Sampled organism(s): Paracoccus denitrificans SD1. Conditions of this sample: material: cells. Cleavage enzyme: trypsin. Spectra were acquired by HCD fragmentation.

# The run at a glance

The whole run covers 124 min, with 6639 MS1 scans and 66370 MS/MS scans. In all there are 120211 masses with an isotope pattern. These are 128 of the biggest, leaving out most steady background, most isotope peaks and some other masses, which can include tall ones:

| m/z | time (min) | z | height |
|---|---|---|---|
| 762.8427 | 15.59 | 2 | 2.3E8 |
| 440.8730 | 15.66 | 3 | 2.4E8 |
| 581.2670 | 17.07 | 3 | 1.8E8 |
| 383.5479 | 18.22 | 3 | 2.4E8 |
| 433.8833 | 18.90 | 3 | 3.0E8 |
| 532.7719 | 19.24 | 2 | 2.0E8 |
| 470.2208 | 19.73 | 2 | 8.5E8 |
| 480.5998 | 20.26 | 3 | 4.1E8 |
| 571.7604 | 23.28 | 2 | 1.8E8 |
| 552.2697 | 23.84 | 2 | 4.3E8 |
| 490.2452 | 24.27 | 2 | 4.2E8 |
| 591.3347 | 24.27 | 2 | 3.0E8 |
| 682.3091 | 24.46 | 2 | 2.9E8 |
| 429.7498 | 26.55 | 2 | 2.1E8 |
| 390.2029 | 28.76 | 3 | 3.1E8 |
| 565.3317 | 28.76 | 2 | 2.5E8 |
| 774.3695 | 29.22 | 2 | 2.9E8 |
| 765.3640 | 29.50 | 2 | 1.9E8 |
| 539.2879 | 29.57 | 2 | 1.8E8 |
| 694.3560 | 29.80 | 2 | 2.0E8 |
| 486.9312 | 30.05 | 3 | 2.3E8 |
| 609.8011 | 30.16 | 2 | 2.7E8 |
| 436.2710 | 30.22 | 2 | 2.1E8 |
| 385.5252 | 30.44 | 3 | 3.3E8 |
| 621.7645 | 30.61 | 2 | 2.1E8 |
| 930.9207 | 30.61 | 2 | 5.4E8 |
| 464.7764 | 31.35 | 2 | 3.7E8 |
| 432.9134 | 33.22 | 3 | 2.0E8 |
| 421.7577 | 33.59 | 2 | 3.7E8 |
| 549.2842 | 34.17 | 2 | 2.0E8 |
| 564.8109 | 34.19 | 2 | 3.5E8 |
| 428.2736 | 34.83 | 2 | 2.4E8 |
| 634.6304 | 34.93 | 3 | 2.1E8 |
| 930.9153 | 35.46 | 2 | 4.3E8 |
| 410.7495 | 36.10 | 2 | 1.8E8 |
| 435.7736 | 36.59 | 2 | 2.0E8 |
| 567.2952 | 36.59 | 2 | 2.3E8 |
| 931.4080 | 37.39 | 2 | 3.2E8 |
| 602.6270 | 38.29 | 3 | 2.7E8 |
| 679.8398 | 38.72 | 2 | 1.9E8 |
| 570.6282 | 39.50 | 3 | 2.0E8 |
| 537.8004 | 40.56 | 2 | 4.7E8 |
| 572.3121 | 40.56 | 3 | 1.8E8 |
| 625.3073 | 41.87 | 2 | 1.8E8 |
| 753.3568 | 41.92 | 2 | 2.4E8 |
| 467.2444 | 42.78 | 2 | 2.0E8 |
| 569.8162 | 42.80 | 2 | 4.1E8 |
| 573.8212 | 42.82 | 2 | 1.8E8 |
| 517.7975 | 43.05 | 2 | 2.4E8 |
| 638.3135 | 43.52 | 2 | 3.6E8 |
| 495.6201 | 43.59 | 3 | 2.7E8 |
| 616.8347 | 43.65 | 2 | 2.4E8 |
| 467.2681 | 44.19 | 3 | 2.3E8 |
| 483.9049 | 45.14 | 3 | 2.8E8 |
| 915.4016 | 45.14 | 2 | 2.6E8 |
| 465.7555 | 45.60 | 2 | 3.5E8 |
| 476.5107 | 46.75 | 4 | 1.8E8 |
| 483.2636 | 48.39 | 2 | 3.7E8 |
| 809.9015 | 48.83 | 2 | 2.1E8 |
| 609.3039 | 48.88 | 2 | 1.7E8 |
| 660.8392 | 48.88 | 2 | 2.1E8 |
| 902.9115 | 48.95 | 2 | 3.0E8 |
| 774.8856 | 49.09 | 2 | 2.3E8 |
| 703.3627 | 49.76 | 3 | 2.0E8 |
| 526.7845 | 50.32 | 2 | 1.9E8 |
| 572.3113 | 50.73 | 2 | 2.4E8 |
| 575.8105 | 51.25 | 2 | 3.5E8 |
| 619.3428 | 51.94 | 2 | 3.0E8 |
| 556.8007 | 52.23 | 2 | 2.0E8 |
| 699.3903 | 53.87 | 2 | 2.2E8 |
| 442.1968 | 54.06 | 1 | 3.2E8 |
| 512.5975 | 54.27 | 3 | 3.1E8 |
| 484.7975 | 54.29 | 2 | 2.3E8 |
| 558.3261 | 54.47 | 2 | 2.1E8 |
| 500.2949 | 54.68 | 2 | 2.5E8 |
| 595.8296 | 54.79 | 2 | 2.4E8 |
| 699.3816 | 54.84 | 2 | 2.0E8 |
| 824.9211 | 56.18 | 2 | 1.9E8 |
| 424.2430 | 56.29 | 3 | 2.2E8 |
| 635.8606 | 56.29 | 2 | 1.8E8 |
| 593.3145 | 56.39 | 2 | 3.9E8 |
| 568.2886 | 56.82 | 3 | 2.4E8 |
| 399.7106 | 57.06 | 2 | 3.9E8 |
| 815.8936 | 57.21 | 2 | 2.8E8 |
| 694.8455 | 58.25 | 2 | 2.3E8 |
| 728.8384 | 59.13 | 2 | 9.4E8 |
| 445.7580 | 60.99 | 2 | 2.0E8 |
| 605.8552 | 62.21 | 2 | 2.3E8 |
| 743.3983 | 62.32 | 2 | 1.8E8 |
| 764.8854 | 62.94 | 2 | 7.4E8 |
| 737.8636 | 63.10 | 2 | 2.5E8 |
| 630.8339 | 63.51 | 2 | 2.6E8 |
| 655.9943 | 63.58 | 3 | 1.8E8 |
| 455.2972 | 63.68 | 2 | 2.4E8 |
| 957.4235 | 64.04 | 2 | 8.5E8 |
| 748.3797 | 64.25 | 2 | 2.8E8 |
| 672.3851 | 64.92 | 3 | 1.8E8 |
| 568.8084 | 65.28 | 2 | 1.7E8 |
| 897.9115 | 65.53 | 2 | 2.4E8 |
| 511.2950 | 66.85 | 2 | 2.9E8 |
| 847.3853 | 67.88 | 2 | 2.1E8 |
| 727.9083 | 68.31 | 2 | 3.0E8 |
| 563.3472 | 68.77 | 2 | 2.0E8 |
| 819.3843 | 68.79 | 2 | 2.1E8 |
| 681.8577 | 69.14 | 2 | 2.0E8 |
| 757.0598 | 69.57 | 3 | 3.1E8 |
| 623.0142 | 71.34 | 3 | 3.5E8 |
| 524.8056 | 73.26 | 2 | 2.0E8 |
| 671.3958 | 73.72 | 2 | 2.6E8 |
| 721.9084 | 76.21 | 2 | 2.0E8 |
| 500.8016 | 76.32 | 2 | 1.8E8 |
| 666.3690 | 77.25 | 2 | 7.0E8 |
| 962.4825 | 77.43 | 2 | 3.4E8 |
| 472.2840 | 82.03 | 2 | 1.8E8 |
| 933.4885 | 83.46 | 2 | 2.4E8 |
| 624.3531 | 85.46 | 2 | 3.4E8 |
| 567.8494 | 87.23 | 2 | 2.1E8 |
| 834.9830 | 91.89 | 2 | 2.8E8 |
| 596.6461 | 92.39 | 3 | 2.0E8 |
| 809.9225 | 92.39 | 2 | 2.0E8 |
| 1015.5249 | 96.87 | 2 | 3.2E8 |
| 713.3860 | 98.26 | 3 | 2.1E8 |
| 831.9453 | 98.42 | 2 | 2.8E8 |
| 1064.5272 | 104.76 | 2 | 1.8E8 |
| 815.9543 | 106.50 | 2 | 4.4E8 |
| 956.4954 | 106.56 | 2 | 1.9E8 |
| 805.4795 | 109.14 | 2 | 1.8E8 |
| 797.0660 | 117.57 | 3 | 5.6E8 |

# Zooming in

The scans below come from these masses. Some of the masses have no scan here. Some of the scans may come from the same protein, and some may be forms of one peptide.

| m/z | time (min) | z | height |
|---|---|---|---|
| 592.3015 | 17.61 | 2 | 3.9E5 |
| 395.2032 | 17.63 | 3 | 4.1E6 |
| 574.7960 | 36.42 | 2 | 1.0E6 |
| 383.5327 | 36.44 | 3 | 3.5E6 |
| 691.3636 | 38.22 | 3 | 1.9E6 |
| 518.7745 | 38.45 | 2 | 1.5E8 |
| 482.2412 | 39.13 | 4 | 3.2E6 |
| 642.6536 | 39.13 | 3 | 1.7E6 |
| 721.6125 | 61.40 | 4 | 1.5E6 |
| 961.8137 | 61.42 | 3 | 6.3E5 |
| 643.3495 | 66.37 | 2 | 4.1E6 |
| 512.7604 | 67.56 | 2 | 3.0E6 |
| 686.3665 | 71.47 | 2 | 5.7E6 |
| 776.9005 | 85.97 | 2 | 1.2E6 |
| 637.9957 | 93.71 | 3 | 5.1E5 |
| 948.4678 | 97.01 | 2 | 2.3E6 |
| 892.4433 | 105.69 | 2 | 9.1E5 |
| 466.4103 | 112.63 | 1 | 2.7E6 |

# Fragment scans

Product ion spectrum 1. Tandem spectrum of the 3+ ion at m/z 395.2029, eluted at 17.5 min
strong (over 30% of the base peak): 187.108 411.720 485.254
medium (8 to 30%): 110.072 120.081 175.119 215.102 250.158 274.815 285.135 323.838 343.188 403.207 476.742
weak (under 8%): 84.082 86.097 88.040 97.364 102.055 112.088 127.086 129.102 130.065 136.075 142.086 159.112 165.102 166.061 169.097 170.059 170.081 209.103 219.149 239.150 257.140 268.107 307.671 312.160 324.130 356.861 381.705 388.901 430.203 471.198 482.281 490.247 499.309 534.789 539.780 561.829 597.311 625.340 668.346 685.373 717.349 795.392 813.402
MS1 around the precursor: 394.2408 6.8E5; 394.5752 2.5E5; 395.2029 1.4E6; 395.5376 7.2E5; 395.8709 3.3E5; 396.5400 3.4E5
Fragment annotation:
175.119: y1 +R
499.309: y4 +RPA
250.158: y4(2+)
307.671: y5(2+) +D
685.373: y6 +A
343.188: y6(2+)
411.720: y7(2+) +H
274.815: y7(3+)
485.254: y8(2+) +F
323.838: y8(3+)
534.789: y9(2+) +V
356.861: y9(3+)
215.102: b2 +DV
482.281: y4-17
597.311: y5-17
668.346: y6-17
403.207: y7-17(2+)
476.742: y8-17(2+)
88.040: a1
187.108: a2
169.097: int. PA
209.103: int. HA
257.140: int. FH-28
285.135: int. FH
324.130: int. HAD
471.198: int. FHAD
110.072: H immonium
112.088: R-17 immonium
120.081: F immonium
Putative peptide: DVFHADRPAR (prob. 99%)
Source protein: Exodeoxyribonuclease III Xth (Pden_2372, A1B4L8)

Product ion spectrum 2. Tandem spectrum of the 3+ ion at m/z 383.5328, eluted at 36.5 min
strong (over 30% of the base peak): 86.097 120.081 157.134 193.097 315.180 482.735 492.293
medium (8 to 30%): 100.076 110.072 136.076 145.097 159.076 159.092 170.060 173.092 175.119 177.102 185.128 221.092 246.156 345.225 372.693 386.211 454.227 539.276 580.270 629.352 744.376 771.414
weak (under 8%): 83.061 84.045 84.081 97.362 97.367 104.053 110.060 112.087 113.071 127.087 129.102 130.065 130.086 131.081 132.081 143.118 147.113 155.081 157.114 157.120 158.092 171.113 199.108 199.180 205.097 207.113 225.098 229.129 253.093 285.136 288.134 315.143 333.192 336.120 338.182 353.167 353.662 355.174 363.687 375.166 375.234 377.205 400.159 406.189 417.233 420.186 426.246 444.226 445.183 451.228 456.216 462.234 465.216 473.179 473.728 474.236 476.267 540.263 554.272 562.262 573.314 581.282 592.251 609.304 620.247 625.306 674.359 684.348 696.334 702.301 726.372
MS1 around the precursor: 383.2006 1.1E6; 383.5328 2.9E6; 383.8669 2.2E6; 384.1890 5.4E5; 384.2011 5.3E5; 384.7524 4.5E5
Fragment annotation:
175.119: y1 +R
246.156: y2 +A
345.225: y3 +V
492.293: y4 +F
629.352: y5 +H
315.180: y5(2+)
744.376: y6 +D
372.693: y6(2+)
454.227: y7(2+) +Y
482.735: y8(2+) +G
539.276: y9(2+) +L
185.128: b2 +AL
158.092: y1-17
229.129: y2-17
726.372: y6-18
363.687: y6-18(2+)
473.728: y8-18(2+)
157.134: a2
143.118: int. LG-28
171.113: int. LG
193.097: int. GY-28
221.092: int. GY
225.098: int. DH-28
253.093: int. DH
285.136: int. HF
336.120: int. GYD
400.159: int. DHF
473.179: int. GYDH
86.097: L/I immonium
110.072: H immonium
112.087: R-17 immonium
120.081: F immonium
136.076: Y immonium
Putative peptide: ALGYDHFVAR (prob. 99%)
Source protein: Exodeoxyribonuclease III Xth (Pden_2372, A1B4L8)

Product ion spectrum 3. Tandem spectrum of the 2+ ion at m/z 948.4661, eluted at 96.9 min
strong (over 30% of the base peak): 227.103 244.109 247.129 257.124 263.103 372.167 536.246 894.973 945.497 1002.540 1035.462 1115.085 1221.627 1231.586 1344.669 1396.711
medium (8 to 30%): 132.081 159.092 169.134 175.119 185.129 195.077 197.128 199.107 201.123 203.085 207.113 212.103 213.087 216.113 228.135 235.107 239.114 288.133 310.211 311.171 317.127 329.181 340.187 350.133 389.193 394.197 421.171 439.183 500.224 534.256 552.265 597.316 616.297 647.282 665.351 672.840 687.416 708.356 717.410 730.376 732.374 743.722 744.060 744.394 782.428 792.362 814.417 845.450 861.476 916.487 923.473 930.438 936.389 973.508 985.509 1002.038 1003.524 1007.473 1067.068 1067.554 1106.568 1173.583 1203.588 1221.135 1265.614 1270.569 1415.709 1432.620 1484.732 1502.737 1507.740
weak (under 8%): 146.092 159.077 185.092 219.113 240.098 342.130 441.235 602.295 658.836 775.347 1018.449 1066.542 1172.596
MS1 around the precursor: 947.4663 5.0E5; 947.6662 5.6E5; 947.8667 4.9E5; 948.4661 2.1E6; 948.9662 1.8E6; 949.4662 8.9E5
Fragment annotation:
247.129: y2 +DL
394.197: y3 +F
552.265: y5 +AS
665.351: y6 +L
861.476: y8 +PV
1396.711: y13
244.109: b2 +GW
372.167: b3 +Q
500.224: b4 +Q
936.389: b8
1035.462: b9 +V
1231.586: b11 +PV
616.297: b11(2+)
1344.669: b12 +L
672.840: b12(2+)
1415.709: b13 +A
708.356: b13(2+)
1502.737: b14 +S
534.256: y5-18
1507.740: y14-17
1484.732: b14-18
216.113: a2
1007.473: a9
1203.588: a11
310.211: int. PVL
350.133: int. SFD
421.171: int. ASFD
536.246: int. PSDHV
159.092: W immonium
Putative peptide: GWQQPSDHVPVLASFDL (prob. 99%)
Source protein: Exodeoxyribonuclease III Xth (Pden_2372, A1B4L8)

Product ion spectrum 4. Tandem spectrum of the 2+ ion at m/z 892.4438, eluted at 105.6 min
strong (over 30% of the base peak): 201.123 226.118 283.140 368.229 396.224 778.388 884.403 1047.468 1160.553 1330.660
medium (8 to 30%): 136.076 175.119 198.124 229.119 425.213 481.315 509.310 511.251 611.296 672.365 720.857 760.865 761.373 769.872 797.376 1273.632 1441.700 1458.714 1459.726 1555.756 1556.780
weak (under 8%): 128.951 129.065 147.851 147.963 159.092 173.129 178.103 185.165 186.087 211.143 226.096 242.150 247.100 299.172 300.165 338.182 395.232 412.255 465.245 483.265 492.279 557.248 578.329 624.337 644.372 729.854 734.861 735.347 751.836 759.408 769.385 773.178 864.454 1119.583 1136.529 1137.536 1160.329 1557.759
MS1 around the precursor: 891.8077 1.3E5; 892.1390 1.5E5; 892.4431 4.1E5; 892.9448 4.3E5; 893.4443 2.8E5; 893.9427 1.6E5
Fragment annotation:
175.119: y1 +R
338.182: y2 +Y
425.213: y3 +S
611.296: y4 +W
797.376: y5 +W
884.403: y6 +S
1047.468: y7 +Y
1160.553: y8 +L
1273.632: y9 +L
1330.660: y10 +G
1458.714: y11 +Q
729.854: y11(2+)
1555.756: y12 +P
778.388: y12(2+)
229.119: b2 +DI
511.251: b5 +PQG
624.337: b6 +L
1441.700: y11-17
720.857: y11-18(2+)
769.385: y12-18(2+)
769.872: y12-17(2+)
201.123: a2
186.087: int. QG
198.124: int. PQ-28
211.143: int. IP
226.118: int. PQ
283.140: int. PQG
299.172: int. QGL
396.224: int. IPQG
412.255: int. QGLL
509.310: int. PQGLL
136.076: Y immonium
159.092: W immonium
1459.726: y11 M+1
Putative peptide: DIPQGLLYSWWSYR (prob. 99%)
Source protein: Exodeoxyribonuclease III Xth (Pden_2372, A1B4L8)

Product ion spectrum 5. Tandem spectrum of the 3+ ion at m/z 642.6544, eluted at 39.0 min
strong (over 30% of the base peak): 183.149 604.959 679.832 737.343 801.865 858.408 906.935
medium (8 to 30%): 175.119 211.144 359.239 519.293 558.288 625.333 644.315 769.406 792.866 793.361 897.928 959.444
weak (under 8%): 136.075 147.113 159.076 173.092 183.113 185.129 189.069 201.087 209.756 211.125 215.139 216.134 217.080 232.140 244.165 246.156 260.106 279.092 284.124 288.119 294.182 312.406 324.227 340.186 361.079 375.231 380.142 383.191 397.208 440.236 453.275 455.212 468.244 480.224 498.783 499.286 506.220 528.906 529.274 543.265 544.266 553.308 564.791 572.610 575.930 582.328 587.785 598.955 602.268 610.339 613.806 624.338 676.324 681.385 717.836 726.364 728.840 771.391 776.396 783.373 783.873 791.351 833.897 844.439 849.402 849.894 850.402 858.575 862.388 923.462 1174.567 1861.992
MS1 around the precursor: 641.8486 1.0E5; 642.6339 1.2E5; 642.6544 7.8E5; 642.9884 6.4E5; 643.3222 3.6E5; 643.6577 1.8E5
Fragment annotation:
175.119: y1 +R
246.156: y2 +A
440.236: y4 +GH
610.339: y6 +GL
681.385: y7 +A
844.439: y8 +Y
558.288: y10(2+) +RD
644.315: y12(2+) +GD
679.832: y13(2+) +A
737.343: y14(2+) +D
801.865: y15(2+) +E
858.408: y16(2+) +I
572.610: y16(3+)
906.935: y17(2+) +P
604.959: y17(3+)
211.144: b2 +LP
324.227: b3 +I
453.275: b4 +E
728.840: y14-17(2+)
792.866: y15-18(2+)
849.402: y16-18(2+)
849.894: y16-17(2+)
897.928: y17-18(2+)
183.149: a2
340.186: int. PIE
455.212: int. PIED
136.075: Y immonium
793.361: y15-18(2+) M+1
Putative peptide: LPIEDAGDRDYAGLGHAR (prob. 99%)
Source protein: Exodeoxyribonuclease III Xth (Pden_2372, A1B4L8)

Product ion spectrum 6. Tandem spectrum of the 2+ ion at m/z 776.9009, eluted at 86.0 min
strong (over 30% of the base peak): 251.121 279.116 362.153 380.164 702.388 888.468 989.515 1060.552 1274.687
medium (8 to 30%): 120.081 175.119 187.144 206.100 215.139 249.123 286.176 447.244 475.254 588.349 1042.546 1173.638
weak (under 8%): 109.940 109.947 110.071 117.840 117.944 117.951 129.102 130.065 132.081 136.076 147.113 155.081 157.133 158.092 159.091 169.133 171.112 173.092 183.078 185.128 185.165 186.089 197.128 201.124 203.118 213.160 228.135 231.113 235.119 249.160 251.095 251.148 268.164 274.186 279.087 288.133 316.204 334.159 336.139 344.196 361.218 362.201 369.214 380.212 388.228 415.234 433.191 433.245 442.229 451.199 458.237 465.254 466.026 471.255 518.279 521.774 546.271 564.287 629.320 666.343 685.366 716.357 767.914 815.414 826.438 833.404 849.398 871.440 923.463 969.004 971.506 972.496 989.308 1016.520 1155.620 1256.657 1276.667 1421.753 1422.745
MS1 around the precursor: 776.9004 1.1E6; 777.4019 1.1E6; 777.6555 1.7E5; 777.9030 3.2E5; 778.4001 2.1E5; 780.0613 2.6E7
Fragment annotation:
175.119: y1 +R
274.186: y2 +V
361.218: y3 +S
588.349: y5 +IN
702.388: y6 +N
888.468: y7 +W
989.515: y8 +T
1060.552: y9 +A
1173.638: y10 +I
1274.687: y11 +T
1421.753: y12 +F
279.116: b2 +MF
380.164: b3 +T
564.287: b5 +IA
158.092: y1-17
344.196: y3-17
458.237: y4-17
685.366: y6-17
871.440: y7-17
971.506: y8-18
972.496: y8-17
1042.546: y9-18
521.774: y9-18(2+)
1155.620: y10-18
362.153: b3-18
546.271: b5-18
833.404: b7-18
251.121: a2
155.081: int. AT-18
157.133: int. IA-28
173.092: int. AT
185.128: int. IA
187.144: int. TI-28
197.128: int. TI-18
215.139: int. TI
228.135: int. NI
231.113: int. FT-18
249.123: int. FT
268.164: int. TIA-18
286.176: int. TIA
288.133: int. TW
433.245: int. FTIA
120.081: F immonium
159.091: W immonium
1422.745: y12 M+1
Putative peptide: MFTIATWNINSVR (prob. 99%)
Source protein: Exodeoxyribonuclease III Xth (Pden_2372, A1B4L8)

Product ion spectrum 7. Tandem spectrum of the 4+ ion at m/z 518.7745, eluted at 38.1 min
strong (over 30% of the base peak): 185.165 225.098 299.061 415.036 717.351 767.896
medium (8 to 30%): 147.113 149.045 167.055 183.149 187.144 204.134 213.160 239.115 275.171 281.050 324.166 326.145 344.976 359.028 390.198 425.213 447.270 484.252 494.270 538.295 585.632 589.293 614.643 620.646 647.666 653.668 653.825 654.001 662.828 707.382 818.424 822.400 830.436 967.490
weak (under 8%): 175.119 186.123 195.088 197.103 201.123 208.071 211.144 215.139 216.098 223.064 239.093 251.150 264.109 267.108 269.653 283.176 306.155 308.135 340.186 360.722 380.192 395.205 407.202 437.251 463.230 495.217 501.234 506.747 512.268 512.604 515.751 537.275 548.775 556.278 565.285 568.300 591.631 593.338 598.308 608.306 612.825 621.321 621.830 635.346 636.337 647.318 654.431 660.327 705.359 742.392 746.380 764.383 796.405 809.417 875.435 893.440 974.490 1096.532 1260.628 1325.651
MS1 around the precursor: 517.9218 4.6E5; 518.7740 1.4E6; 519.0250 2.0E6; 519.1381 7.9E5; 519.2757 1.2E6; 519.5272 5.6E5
Fragment annotation:
147.113: y1 +K
204.134: y2 +G
275.171: y3 +A
390.198: y4 +D
589.293: y6 +AQ
660.327: y7 +A
717.351: y8 +G
830.436: y9 +L
967.490: y10 +H
484.252: y10(2+)
1096.532: y11 +E
548.775: y11(2+)
598.308: y12(2+) +V
662.828: y13(2+) +E
767.896: y15(2+) +PI
512.268: y15(3+)
818.424: y16(2+) +T
591.631: y17(3+) +H
620.646: y18(3+) +S
653.668: y19(3+) +V
213.160: b2 +IV
437.251: b4 +SH
538.295: b5 +T
269.653: b5(2+)
635.346: b6 +P
621.830: b11(2+)
742.392: b14(2+) +LGA
186.123: y2-18
501.234: y5-17
407.202: y9-17(2+)
653.825: y13-18(2+)
809.417: y16-18(2+)
612.825: b11-18(2+)
185.165: a2
306.155: int. VSH-18
308.135: int. SHT-18
324.166: int. VSH
326.145: int. SHT
340.186: int. PIE
380.192: int. EHL
425.213: int. VSHT
495.217: int. EVEH
568.300: int. PIEVE
705.359: int. PIEVEH
512.604: y15(3+) M+1
654.001: y19(3+) M+1
Putative peptide: IVSHTPIEVEHLGAAQDAGK (prob. 99%)
Source protein: Exodeoxyribonuclease III Xth (Pden_2372, A1B4L8)
Likely interfering peptide: GGTLNVVGYR (2+, m/z 518.28): y1 175.119, b3 216.098, y3 395.205, y4 494.270, y5 593.338, y6 707.382

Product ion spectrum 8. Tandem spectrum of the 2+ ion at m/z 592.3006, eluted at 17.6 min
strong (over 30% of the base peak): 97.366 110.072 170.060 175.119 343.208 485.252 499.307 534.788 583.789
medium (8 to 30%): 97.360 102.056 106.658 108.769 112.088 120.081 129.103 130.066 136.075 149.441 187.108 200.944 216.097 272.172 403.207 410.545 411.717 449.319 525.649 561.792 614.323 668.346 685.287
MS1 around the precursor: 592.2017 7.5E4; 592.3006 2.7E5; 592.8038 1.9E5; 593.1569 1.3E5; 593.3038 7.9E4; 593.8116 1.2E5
Same neutral mass as scan 1, in a different charge state and at about the same time. The peaks in common include that scan's y1, y4, y7(2+), y8(2+) and y9(2+).
Fragment annotation:
175.119: y1 +R
343.208: y3 +PA
499.307: y4 +R
411.717: y7(2+) +HAD
485.252: y8(2+) +F
534.788: y9(2+) +V
685.287: b6
668.346: y6-17
403.207: y7-17(2+)
187.108: a2
583.789: parent-17(2+)
110.072: H immonium
112.088: R-17 immonium
120.081: F immonium
Putative peptide: DVFHADRPAR (prob. 99%)
Source protein: Exodeoxyribonuclease III Xth (Pden_2372, A1B4L8)

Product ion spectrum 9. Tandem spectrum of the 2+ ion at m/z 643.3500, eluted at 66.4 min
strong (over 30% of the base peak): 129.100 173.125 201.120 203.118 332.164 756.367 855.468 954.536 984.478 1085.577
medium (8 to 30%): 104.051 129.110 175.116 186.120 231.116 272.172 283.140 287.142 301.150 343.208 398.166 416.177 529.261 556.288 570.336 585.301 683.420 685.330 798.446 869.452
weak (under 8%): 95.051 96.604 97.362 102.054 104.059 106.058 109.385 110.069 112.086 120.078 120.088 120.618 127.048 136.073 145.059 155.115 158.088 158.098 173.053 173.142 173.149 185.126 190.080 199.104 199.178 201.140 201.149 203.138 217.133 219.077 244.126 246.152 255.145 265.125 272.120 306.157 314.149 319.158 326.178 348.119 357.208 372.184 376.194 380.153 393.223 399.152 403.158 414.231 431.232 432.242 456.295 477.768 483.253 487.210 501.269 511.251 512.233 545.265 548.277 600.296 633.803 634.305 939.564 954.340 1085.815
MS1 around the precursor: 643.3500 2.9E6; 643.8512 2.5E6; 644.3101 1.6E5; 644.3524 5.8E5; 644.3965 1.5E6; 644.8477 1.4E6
Fragment annotation:
272.172: y2 +PR
343.208: y3 +A
456.295: y4 +I
570.336: y5 +N
683.420: y6 +L
798.446: y7 +D
855.468: y8 +G
954.536: y9 +V
477.768: y9(2+)
1085.577: y10 +M
332.164: b3 +SIM
431.232: b4 +V
255.145: y2-17
326.178: y3-17
314.149: b3-18
185.126: int. IA
231.116: int. MV
104.051: M immonium
112.086: R-17 immonium
Putative peptide: SIMVGDLNIAPR (prob. 99%)
Source protein: Exodeoxyribonuclease III Xth (Pden_2372, A1B4L8)

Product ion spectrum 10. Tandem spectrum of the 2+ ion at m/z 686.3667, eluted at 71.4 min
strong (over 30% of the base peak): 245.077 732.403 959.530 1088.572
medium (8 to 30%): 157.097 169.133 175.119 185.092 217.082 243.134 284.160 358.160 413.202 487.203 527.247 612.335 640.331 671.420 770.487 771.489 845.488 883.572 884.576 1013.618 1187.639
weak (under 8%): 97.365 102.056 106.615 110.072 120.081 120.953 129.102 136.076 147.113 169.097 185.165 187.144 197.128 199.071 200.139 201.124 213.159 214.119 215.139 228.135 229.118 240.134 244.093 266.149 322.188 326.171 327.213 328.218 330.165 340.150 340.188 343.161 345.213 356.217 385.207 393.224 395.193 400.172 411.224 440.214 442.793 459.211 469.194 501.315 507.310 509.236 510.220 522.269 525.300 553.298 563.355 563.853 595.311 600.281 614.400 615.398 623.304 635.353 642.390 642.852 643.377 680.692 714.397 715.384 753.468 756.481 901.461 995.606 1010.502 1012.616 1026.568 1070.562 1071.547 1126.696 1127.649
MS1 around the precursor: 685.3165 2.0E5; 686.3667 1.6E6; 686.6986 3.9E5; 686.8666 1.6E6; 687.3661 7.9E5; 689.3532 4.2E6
Fragment annotation:
175.119: y1 +R
322.188: y2 +F
393.224: y3 +A
522.269: y4 +E
635.353: y5 +L
732.403: y6 +P
845.488: y7 +I
959.530: y8 +N
1088.572: y9 +E
1187.639: y10 +V
642.852: y11(2+) +P
185.092: b2 +SP
284.160: b3 +V
413.202: b4 +E
527.247: b5 +N
640.331: b6 +I
714.397: y6-18
715.384: y6-17
1070.562: y9-18
1071.547: y9-17
266.149: b3-18
395.193: b4-18
509.236: b5-18
510.220: b5-17
623.304: b6-17
157.097: a2
385.207: a4
612.335: a6
169.133: int. PV-28
197.128: int. PV
200.139: int. NI-28
201.124: int. VE-28
215.139: int. LE-28
228.135: int. NI
229.118: int. VE
243.134: int. LE
244.093: int. EN
326.171: int. PVE
340.188: int. PLE
343.161: int. VEN
411.224: int. PLEA
440.214: int. PVEN
553.298: int. PVENI
102.056: E immonium
120.081: F immonium
Putative peptide: SPVENIPLEAFR (prob. 99%)
Source protein: Exodeoxyribonuclease III Xth (Pden_2372, A1B4L8)

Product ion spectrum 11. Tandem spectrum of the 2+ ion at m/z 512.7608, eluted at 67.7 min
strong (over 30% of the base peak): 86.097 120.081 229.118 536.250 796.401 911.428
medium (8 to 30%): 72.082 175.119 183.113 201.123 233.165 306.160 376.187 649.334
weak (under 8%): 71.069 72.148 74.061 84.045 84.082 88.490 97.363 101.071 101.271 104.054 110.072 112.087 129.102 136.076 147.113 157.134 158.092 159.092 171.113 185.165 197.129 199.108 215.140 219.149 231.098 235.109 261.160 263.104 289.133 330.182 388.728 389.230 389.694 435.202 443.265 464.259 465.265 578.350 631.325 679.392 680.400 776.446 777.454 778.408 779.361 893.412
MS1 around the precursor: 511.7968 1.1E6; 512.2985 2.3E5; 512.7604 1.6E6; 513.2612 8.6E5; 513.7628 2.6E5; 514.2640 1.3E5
Fragment annotation:
175.119: y1 +R
306.160: y2 +M
435.202: y3 +E
536.250: y4 +T
649.334: y5 +L
796.401: y6 +F
911.428: y7 +D
229.118: b2 +LD
376.187: b3 +F
158.092: y1-17
289.133: y2-17
631.325: y5-18
893.412: y7-18
201.123: a2
197.129: int. LT-18
215.140: int. LT
231.098: int. TE
233.165: int. FL-28
235.109: int. DF-28
261.160: int. FL
263.104: int. DF
74.061: T immonium
84.045: E-18 immonium
86.097: L/I immonium
104.054: M immonium
112.087: R-17 immonium
120.081: F immonium
Putative peptide: LDFLTEMR (prob. 99%)
Source protein: Exodeoxyribonuclease III Xth (Pden_2372, A1B4L8)

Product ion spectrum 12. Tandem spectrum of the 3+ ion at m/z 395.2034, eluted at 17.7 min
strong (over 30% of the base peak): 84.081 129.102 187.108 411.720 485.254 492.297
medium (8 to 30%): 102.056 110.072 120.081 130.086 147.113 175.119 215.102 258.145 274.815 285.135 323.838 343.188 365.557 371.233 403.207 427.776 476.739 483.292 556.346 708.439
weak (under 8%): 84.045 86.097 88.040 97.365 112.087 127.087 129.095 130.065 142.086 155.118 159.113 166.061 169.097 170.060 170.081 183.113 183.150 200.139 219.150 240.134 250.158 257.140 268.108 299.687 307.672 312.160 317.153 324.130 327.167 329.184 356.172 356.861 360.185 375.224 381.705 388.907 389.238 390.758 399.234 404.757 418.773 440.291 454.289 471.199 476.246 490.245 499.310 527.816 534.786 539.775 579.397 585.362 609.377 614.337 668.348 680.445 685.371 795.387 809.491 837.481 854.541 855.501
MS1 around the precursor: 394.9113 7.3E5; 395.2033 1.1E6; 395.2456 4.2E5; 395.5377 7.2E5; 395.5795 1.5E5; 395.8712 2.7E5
The same precursor as scan 1 and at about the same time. The peaks in common include scan 1's y6, y6(2+), y7(2+), y7(3+), y8(2+), y8(3+), y9(2+) and y9(3+).
Fragment annotation:
175.119: y1 +R
499.310: y4 +RPA
250.158: y4(2+)
614.337: y5 +D
307.672: y5(2+)
685.371: y6 +A
343.188: y6(2+)
411.720: y7(2+) +H
274.815: y7(3+)
485.254: y8(2+) +F
323.838: y8(3+)
534.786: y9(2+) +V
356.861: y9(3+)
215.102: b2 +DV
668.348: y6-17
403.207: y7-17(2+)
476.246: y8-18(2+)
476.739: y8-17(2+)
88.040: a1
187.108: a2
169.097: int. PA
257.140: int. FH-28
285.135: int. FH
324.130: int. HAD
356.172: int. FHA
471.199: int. FHAD
110.072: H immonium
112.087: R-17 immonium
120.081: F immonium
Putative peptide: DVFHADRPAR (prob. 99%)
Source protein: Exodeoxyribonuclease III Xth (Pden_2372, A1B4L8)
Likely interfering peptide: AKELRPIVEK (3+, m/z 394.91): y1 147.113, b2 200.139, b3 329.184, y3 375.224, y5 585.362, y7 854.541

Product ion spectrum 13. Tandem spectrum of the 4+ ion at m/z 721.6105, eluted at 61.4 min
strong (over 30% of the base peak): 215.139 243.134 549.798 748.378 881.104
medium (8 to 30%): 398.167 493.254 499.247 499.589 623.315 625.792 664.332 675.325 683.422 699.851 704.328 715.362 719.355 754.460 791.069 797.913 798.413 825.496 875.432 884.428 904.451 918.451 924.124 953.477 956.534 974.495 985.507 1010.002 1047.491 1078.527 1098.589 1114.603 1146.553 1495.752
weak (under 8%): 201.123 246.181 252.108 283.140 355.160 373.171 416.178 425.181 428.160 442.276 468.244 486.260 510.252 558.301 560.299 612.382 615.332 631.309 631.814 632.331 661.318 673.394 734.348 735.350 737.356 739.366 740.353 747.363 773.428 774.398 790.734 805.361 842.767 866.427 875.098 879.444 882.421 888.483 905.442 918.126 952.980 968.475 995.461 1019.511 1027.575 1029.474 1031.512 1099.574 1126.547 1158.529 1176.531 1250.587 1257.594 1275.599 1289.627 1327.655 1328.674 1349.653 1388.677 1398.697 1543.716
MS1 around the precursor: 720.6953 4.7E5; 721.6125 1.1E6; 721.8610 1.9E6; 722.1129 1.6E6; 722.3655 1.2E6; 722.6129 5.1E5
Fragment annotation:
246.181: y2 +VK
773.428: y6
985.507: y8 +PD
493.254: y8(2+)
1098.589: y9 +I
549.798: y9(2+)
1327.655: y12 +GGD
664.332: y12(2+)
1398.697: y13 +A
699.851: y13(2+)
1495.752: y14 +P
748.378: y14(2+)
499.247: y14(3+)
797.913: y15(2+) +V
879.444: y16(2+) +Y
952.980: y17(2+) +F
1010.002: y18(2+) +N
1078.527: y19(2+) +H
719.355: y19(3+)
790.734: y21(3+) +TI
842.767: y23(3+) +GV
881.104: y24(3+) +N(deam)
924.124: y25(3+) +E
243.134: b2 +LE
1126.547: b10
1289.627: b11 +Y
1388.677: b12 +V
968.475: y8-17
739.366: y14-18(2+)
884.428: b17-18(2+)
1047.491: b20-17(2+)
215.139: a2
201.123: int. VT
252.108: int. HN
283.140: int. PAGG
373.171: int. N(deam)GVT
398.167: int. PAGGD
425.181: int. NFY
791.069: y21(3+) M+1
798.413: y15(2+) M+1
953.477: y17(2+) M+1
Putative peptide: LEN(deam)GVTIHNFYVPAGGDIPDREQNVK (prob. 95%)
Source protein: Exodeoxyribonuclease III Xth (Pden_2372, A1B4L8)

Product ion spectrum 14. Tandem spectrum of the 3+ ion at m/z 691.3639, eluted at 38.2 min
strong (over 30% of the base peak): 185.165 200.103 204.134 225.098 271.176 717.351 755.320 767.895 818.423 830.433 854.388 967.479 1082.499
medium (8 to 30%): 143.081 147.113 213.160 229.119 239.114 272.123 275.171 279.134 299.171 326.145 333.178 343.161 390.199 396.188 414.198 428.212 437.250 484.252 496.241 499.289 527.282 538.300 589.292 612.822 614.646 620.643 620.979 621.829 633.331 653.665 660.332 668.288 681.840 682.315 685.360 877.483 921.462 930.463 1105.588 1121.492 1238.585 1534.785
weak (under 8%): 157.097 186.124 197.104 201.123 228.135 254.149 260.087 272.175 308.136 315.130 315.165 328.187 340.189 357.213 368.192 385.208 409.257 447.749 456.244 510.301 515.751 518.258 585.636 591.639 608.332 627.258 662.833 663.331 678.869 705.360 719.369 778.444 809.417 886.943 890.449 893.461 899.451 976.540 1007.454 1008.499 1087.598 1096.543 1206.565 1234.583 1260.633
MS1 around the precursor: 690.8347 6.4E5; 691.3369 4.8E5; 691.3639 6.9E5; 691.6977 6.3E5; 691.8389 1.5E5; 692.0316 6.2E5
Same neutral mass as scan 7, in a different charge state and at about the same time. Recurring here: scan 7's y10(2+), y11, y13(2+), y15(2+), y16(2+), y17(3+), y18(3+) and y19(3+).
Fragment annotation:
147.113: y1 +K
204.134: y2 +G
275.171: y3 +A
390.199: y4 +D
518.258: y5 +Q
589.292: y6 +A
660.332: y7 +A
717.351: y8 +G
830.433: y9 +L
484.252: y10(2+) +H
1096.543: y11 +E
662.833: y13(2+) +EV
719.369: y14(2+) +I
1534.785: y15 +P
767.895: y15(2+)
818.423: y16(2+) +T
886.943: y17(2+) +H
591.639: y17(3+)
930.463: y18(2+) +S
620.643: y18(3+)
653.665: y19(3+) +V
213.160: b2 +IV
437.250: b4 +SH
538.300: b5 +T
877.483: b8 +PIE
976.540: b9 +V
1105.588: b10 +E
621.829: b11(2+) +H
899.451: b17(2+)
186.124: y2-18
809.417: y16-18(2+)
921.462: y18-18(2+)
612.822: b11-18(2+)
890.449: b17-18(2+)
185.165: a2
409.257: a4
510.301: a5
685.360: parent-18(3+)
143.081: int. AA
197.104: int. SH-28
200.103: int. AQ
201.123: int. EV-28
225.098: int. SH
229.119: int. EV
239.114: int. HT
308.136: int. SHT-18
315.130: int. AQD
326.145: int. SHT
340.189: int. PIE
705.360: int. PIEVEH
620.979: y18(3+) M+1
663.331: y13(2+) M+1
Putative peptide: IVSHTPIEVEHLGAAQDAGK (prob. 99%)
Source protein: Exodeoxyribonuclease III Xth (Pden_2372, A1B4L8)

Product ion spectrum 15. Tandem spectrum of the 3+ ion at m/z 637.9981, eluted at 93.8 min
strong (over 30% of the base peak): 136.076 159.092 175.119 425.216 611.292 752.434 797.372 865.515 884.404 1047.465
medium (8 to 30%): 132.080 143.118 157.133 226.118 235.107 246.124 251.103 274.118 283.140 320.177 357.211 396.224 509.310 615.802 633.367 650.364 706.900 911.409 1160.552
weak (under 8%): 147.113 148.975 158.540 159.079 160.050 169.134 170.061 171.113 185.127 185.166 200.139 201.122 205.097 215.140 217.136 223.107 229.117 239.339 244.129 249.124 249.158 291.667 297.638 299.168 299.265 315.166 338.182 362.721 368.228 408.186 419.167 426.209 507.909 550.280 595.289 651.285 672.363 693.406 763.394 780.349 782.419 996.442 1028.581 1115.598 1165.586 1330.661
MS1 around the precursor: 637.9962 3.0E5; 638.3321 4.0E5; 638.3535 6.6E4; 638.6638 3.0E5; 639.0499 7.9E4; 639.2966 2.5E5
Compared with scan 4, this peptide measures about 128.10 Da heavier. Recurring here: that scan's y2, y3, y4, y5, y6, y7, y8 and y10. Shifted by that mass: scan 4's b2 to 357.211 (b3 here), b6 to 752.434 (b7 here).
Fragment annotation:
175.119: y1 +R
338.182: y2 +Y
425.216: y3 +S
611.292: y4 +W
797.372: y5 +W
884.404: y6 +S
1047.465: y7 +Y
1160.552: y8 +L
1330.661: y10 +GL
244.129: b2 +KD
357.211: b3 +I
291.667: b5(2+) +PQ
320.177: b6(2+) +G
752.434: b7 +L
865.515: b8 +L
1028.581: b9 +Y
1115.598: b10 +S
408.186: y3-17
297.638: y4-17(2+)
780.349: y5-17
226.118: b2-18
143.118: int. GL-28
171.113: int. GL
201.122: int. DI-28
223.107: int. YS-28
229.117: int. DI
246.124: int. SW-28
251.103: int. YS
274.118: int. SW
283.140: int. PQG
396.224: int. IPQG
509.310: int. PQGLL
136.076: Y immonium
159.092: W immonium
Putative peptide: KDIPQGLLYSWWSYR (prob. 99%)
Source protein: Exodeoxyribonuclease III Xth (Pden_2372, A1B4L8)

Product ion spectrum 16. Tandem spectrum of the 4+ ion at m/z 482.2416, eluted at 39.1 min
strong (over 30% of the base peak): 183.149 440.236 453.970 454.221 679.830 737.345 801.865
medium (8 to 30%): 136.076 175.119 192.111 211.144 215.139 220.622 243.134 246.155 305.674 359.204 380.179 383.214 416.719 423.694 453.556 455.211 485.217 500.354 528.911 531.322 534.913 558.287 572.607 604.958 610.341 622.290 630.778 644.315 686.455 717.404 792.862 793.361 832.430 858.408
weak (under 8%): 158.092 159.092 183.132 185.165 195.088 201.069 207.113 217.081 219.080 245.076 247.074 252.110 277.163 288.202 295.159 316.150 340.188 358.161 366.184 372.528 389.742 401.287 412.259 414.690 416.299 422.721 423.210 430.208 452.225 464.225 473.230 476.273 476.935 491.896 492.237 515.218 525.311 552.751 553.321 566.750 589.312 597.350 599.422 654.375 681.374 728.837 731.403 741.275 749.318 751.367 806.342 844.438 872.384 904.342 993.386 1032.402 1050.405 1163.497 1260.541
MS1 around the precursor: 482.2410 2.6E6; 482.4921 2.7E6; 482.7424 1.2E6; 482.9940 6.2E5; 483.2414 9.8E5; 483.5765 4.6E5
Same neutral mass as scan 5, in a different charge state and at about the same time. The peaks in common include scan 5's y10(2+), y12(2+), y13(2+), y14(2+), y15(2+), y16(2+), y16(3+) and y17(3+).
Fragment annotation:
175.119: y1 +R
246.155: y2 +A
383.214: y3 +H
192.111: y3(2+)
440.236: y4 +G
220.622: y4(2+)
553.321: y5 +L
277.163: y5(2+)
610.341: y6 +G
305.674: y6(2+)
681.374: y7 +A
844.438: y8 +Y
422.721: y8(2+)
558.287: y10(2+) +RD
372.528: y10(3+)
644.315: y12(2+) +GD
679.830: y13(2+) +A
453.556: y13(3+)
737.345: y14(2+) +D
491.896: y14(3+)
801.865: y15(2+) +E
534.913: y15(3+)
858.408: y16(2+) +I
572.607: y16(3+)
604.958: y17(3+) +P
453.970: y17(4+)
211.144: b2 +LP
158.092: y1-17
366.184: y3-17
423.210: y4-17
728.837: y14-17(2+)
792.862: y15-18(2+)
183.149: a2
195.088: int. GH
215.139: int. IE-28
217.081: int. ED-28
243.134: int. IE
245.076: int. ED
340.188: int. PIE
358.161: int. IED
455.211: int. PIED
136.076: Y immonium
454.221: y17(4+) M+1
793.361: y15-18(2+) M+1
Putative peptide: LPIEDAGDRDYAGLGHAR (prob. 99%)
Source protein: Exodeoxyribonuclease III Xth (Pden_2372, A1B4L8)

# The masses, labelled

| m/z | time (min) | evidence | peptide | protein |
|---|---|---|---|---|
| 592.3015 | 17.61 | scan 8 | DVFHADRPAR | Exodeoxyribonuclease III Xth (A1B4L8) |
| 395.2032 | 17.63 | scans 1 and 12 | DVFHADRPAR | Exodeoxyribonuclease III Xth (A1B4L8) |
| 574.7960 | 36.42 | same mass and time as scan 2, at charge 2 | ALGYDHFVAR | Exodeoxyribonuclease III Xth (A1B4L8) |
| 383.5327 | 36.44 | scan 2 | ALGYDHFVAR | Exodeoxyribonuclease III Xth (A1B4L8) |
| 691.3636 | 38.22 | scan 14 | IVSHTPIEVEHLGAAQDAGK | Exodeoxyribonuclease III Xth (A1B4L8) |
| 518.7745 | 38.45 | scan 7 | IVSHTPIEVEHLGAAQDAGK | Exodeoxyribonuclease III Xth (A1B4L8) |
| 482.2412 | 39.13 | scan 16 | LPIEDAGDRDYAGLGHAR | Exodeoxyribonuclease III Xth (A1B4L8) |
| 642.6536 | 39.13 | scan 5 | LPIEDAGDRDYAGLGHAR | Exodeoxyribonuclease III Xth (A1B4L8) |
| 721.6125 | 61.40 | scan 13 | LEN(deam)GVTIHNFYVPAGGDIPDREQNVK | Exodeoxyribonuclease III Xth (A1B4L8) |
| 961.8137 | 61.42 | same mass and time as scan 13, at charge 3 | LEN(deam)GVTIHNFYVPAGGDIPDREQNVK | Exodeoxyribonuclease III Xth (A1B4L8) |
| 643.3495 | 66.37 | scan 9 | SIMVGDLNIAPR | Exodeoxyribonuclease III Xth (A1B4L8) |
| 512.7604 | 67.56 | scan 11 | LDFLTEMR | Exodeoxyribonuclease III Xth (A1B4L8) |
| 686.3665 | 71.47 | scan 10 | SPVENIPLEAFR | Exodeoxyribonuclease III Xth (A1B4L8) |
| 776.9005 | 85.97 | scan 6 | MFTIATWNINSVR | Exodeoxyribonuclease III Xth (A1B4L8) |
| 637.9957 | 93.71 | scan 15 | KDIPQGLLYSWWSYR | Exodeoxyribonuclease III Xth (A1B4L8) |
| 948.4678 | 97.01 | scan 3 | GWQQPSDHVPVLASFDL | Exodeoxyribonuclease III Xth (A1B4L8) |
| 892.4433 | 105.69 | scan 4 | DIPQGLLYSWWSYR | Exodeoxyribonuclease III Xth (A1B4L8) |
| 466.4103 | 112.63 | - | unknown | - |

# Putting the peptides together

- Scans 1, 2, 3, 4, 5, 6, 7, 8, 9, 10, 11, 12, 13, 14, 15 and 16: 12 peptides of Exodeoxyribonuclease III Xth (Pden_2372, A1B4L8). These scans cover residues 1-13, 38-59, 73-90, 96-121, 126-155, 168-187, 194-208 and 245-261 of its 261 residues.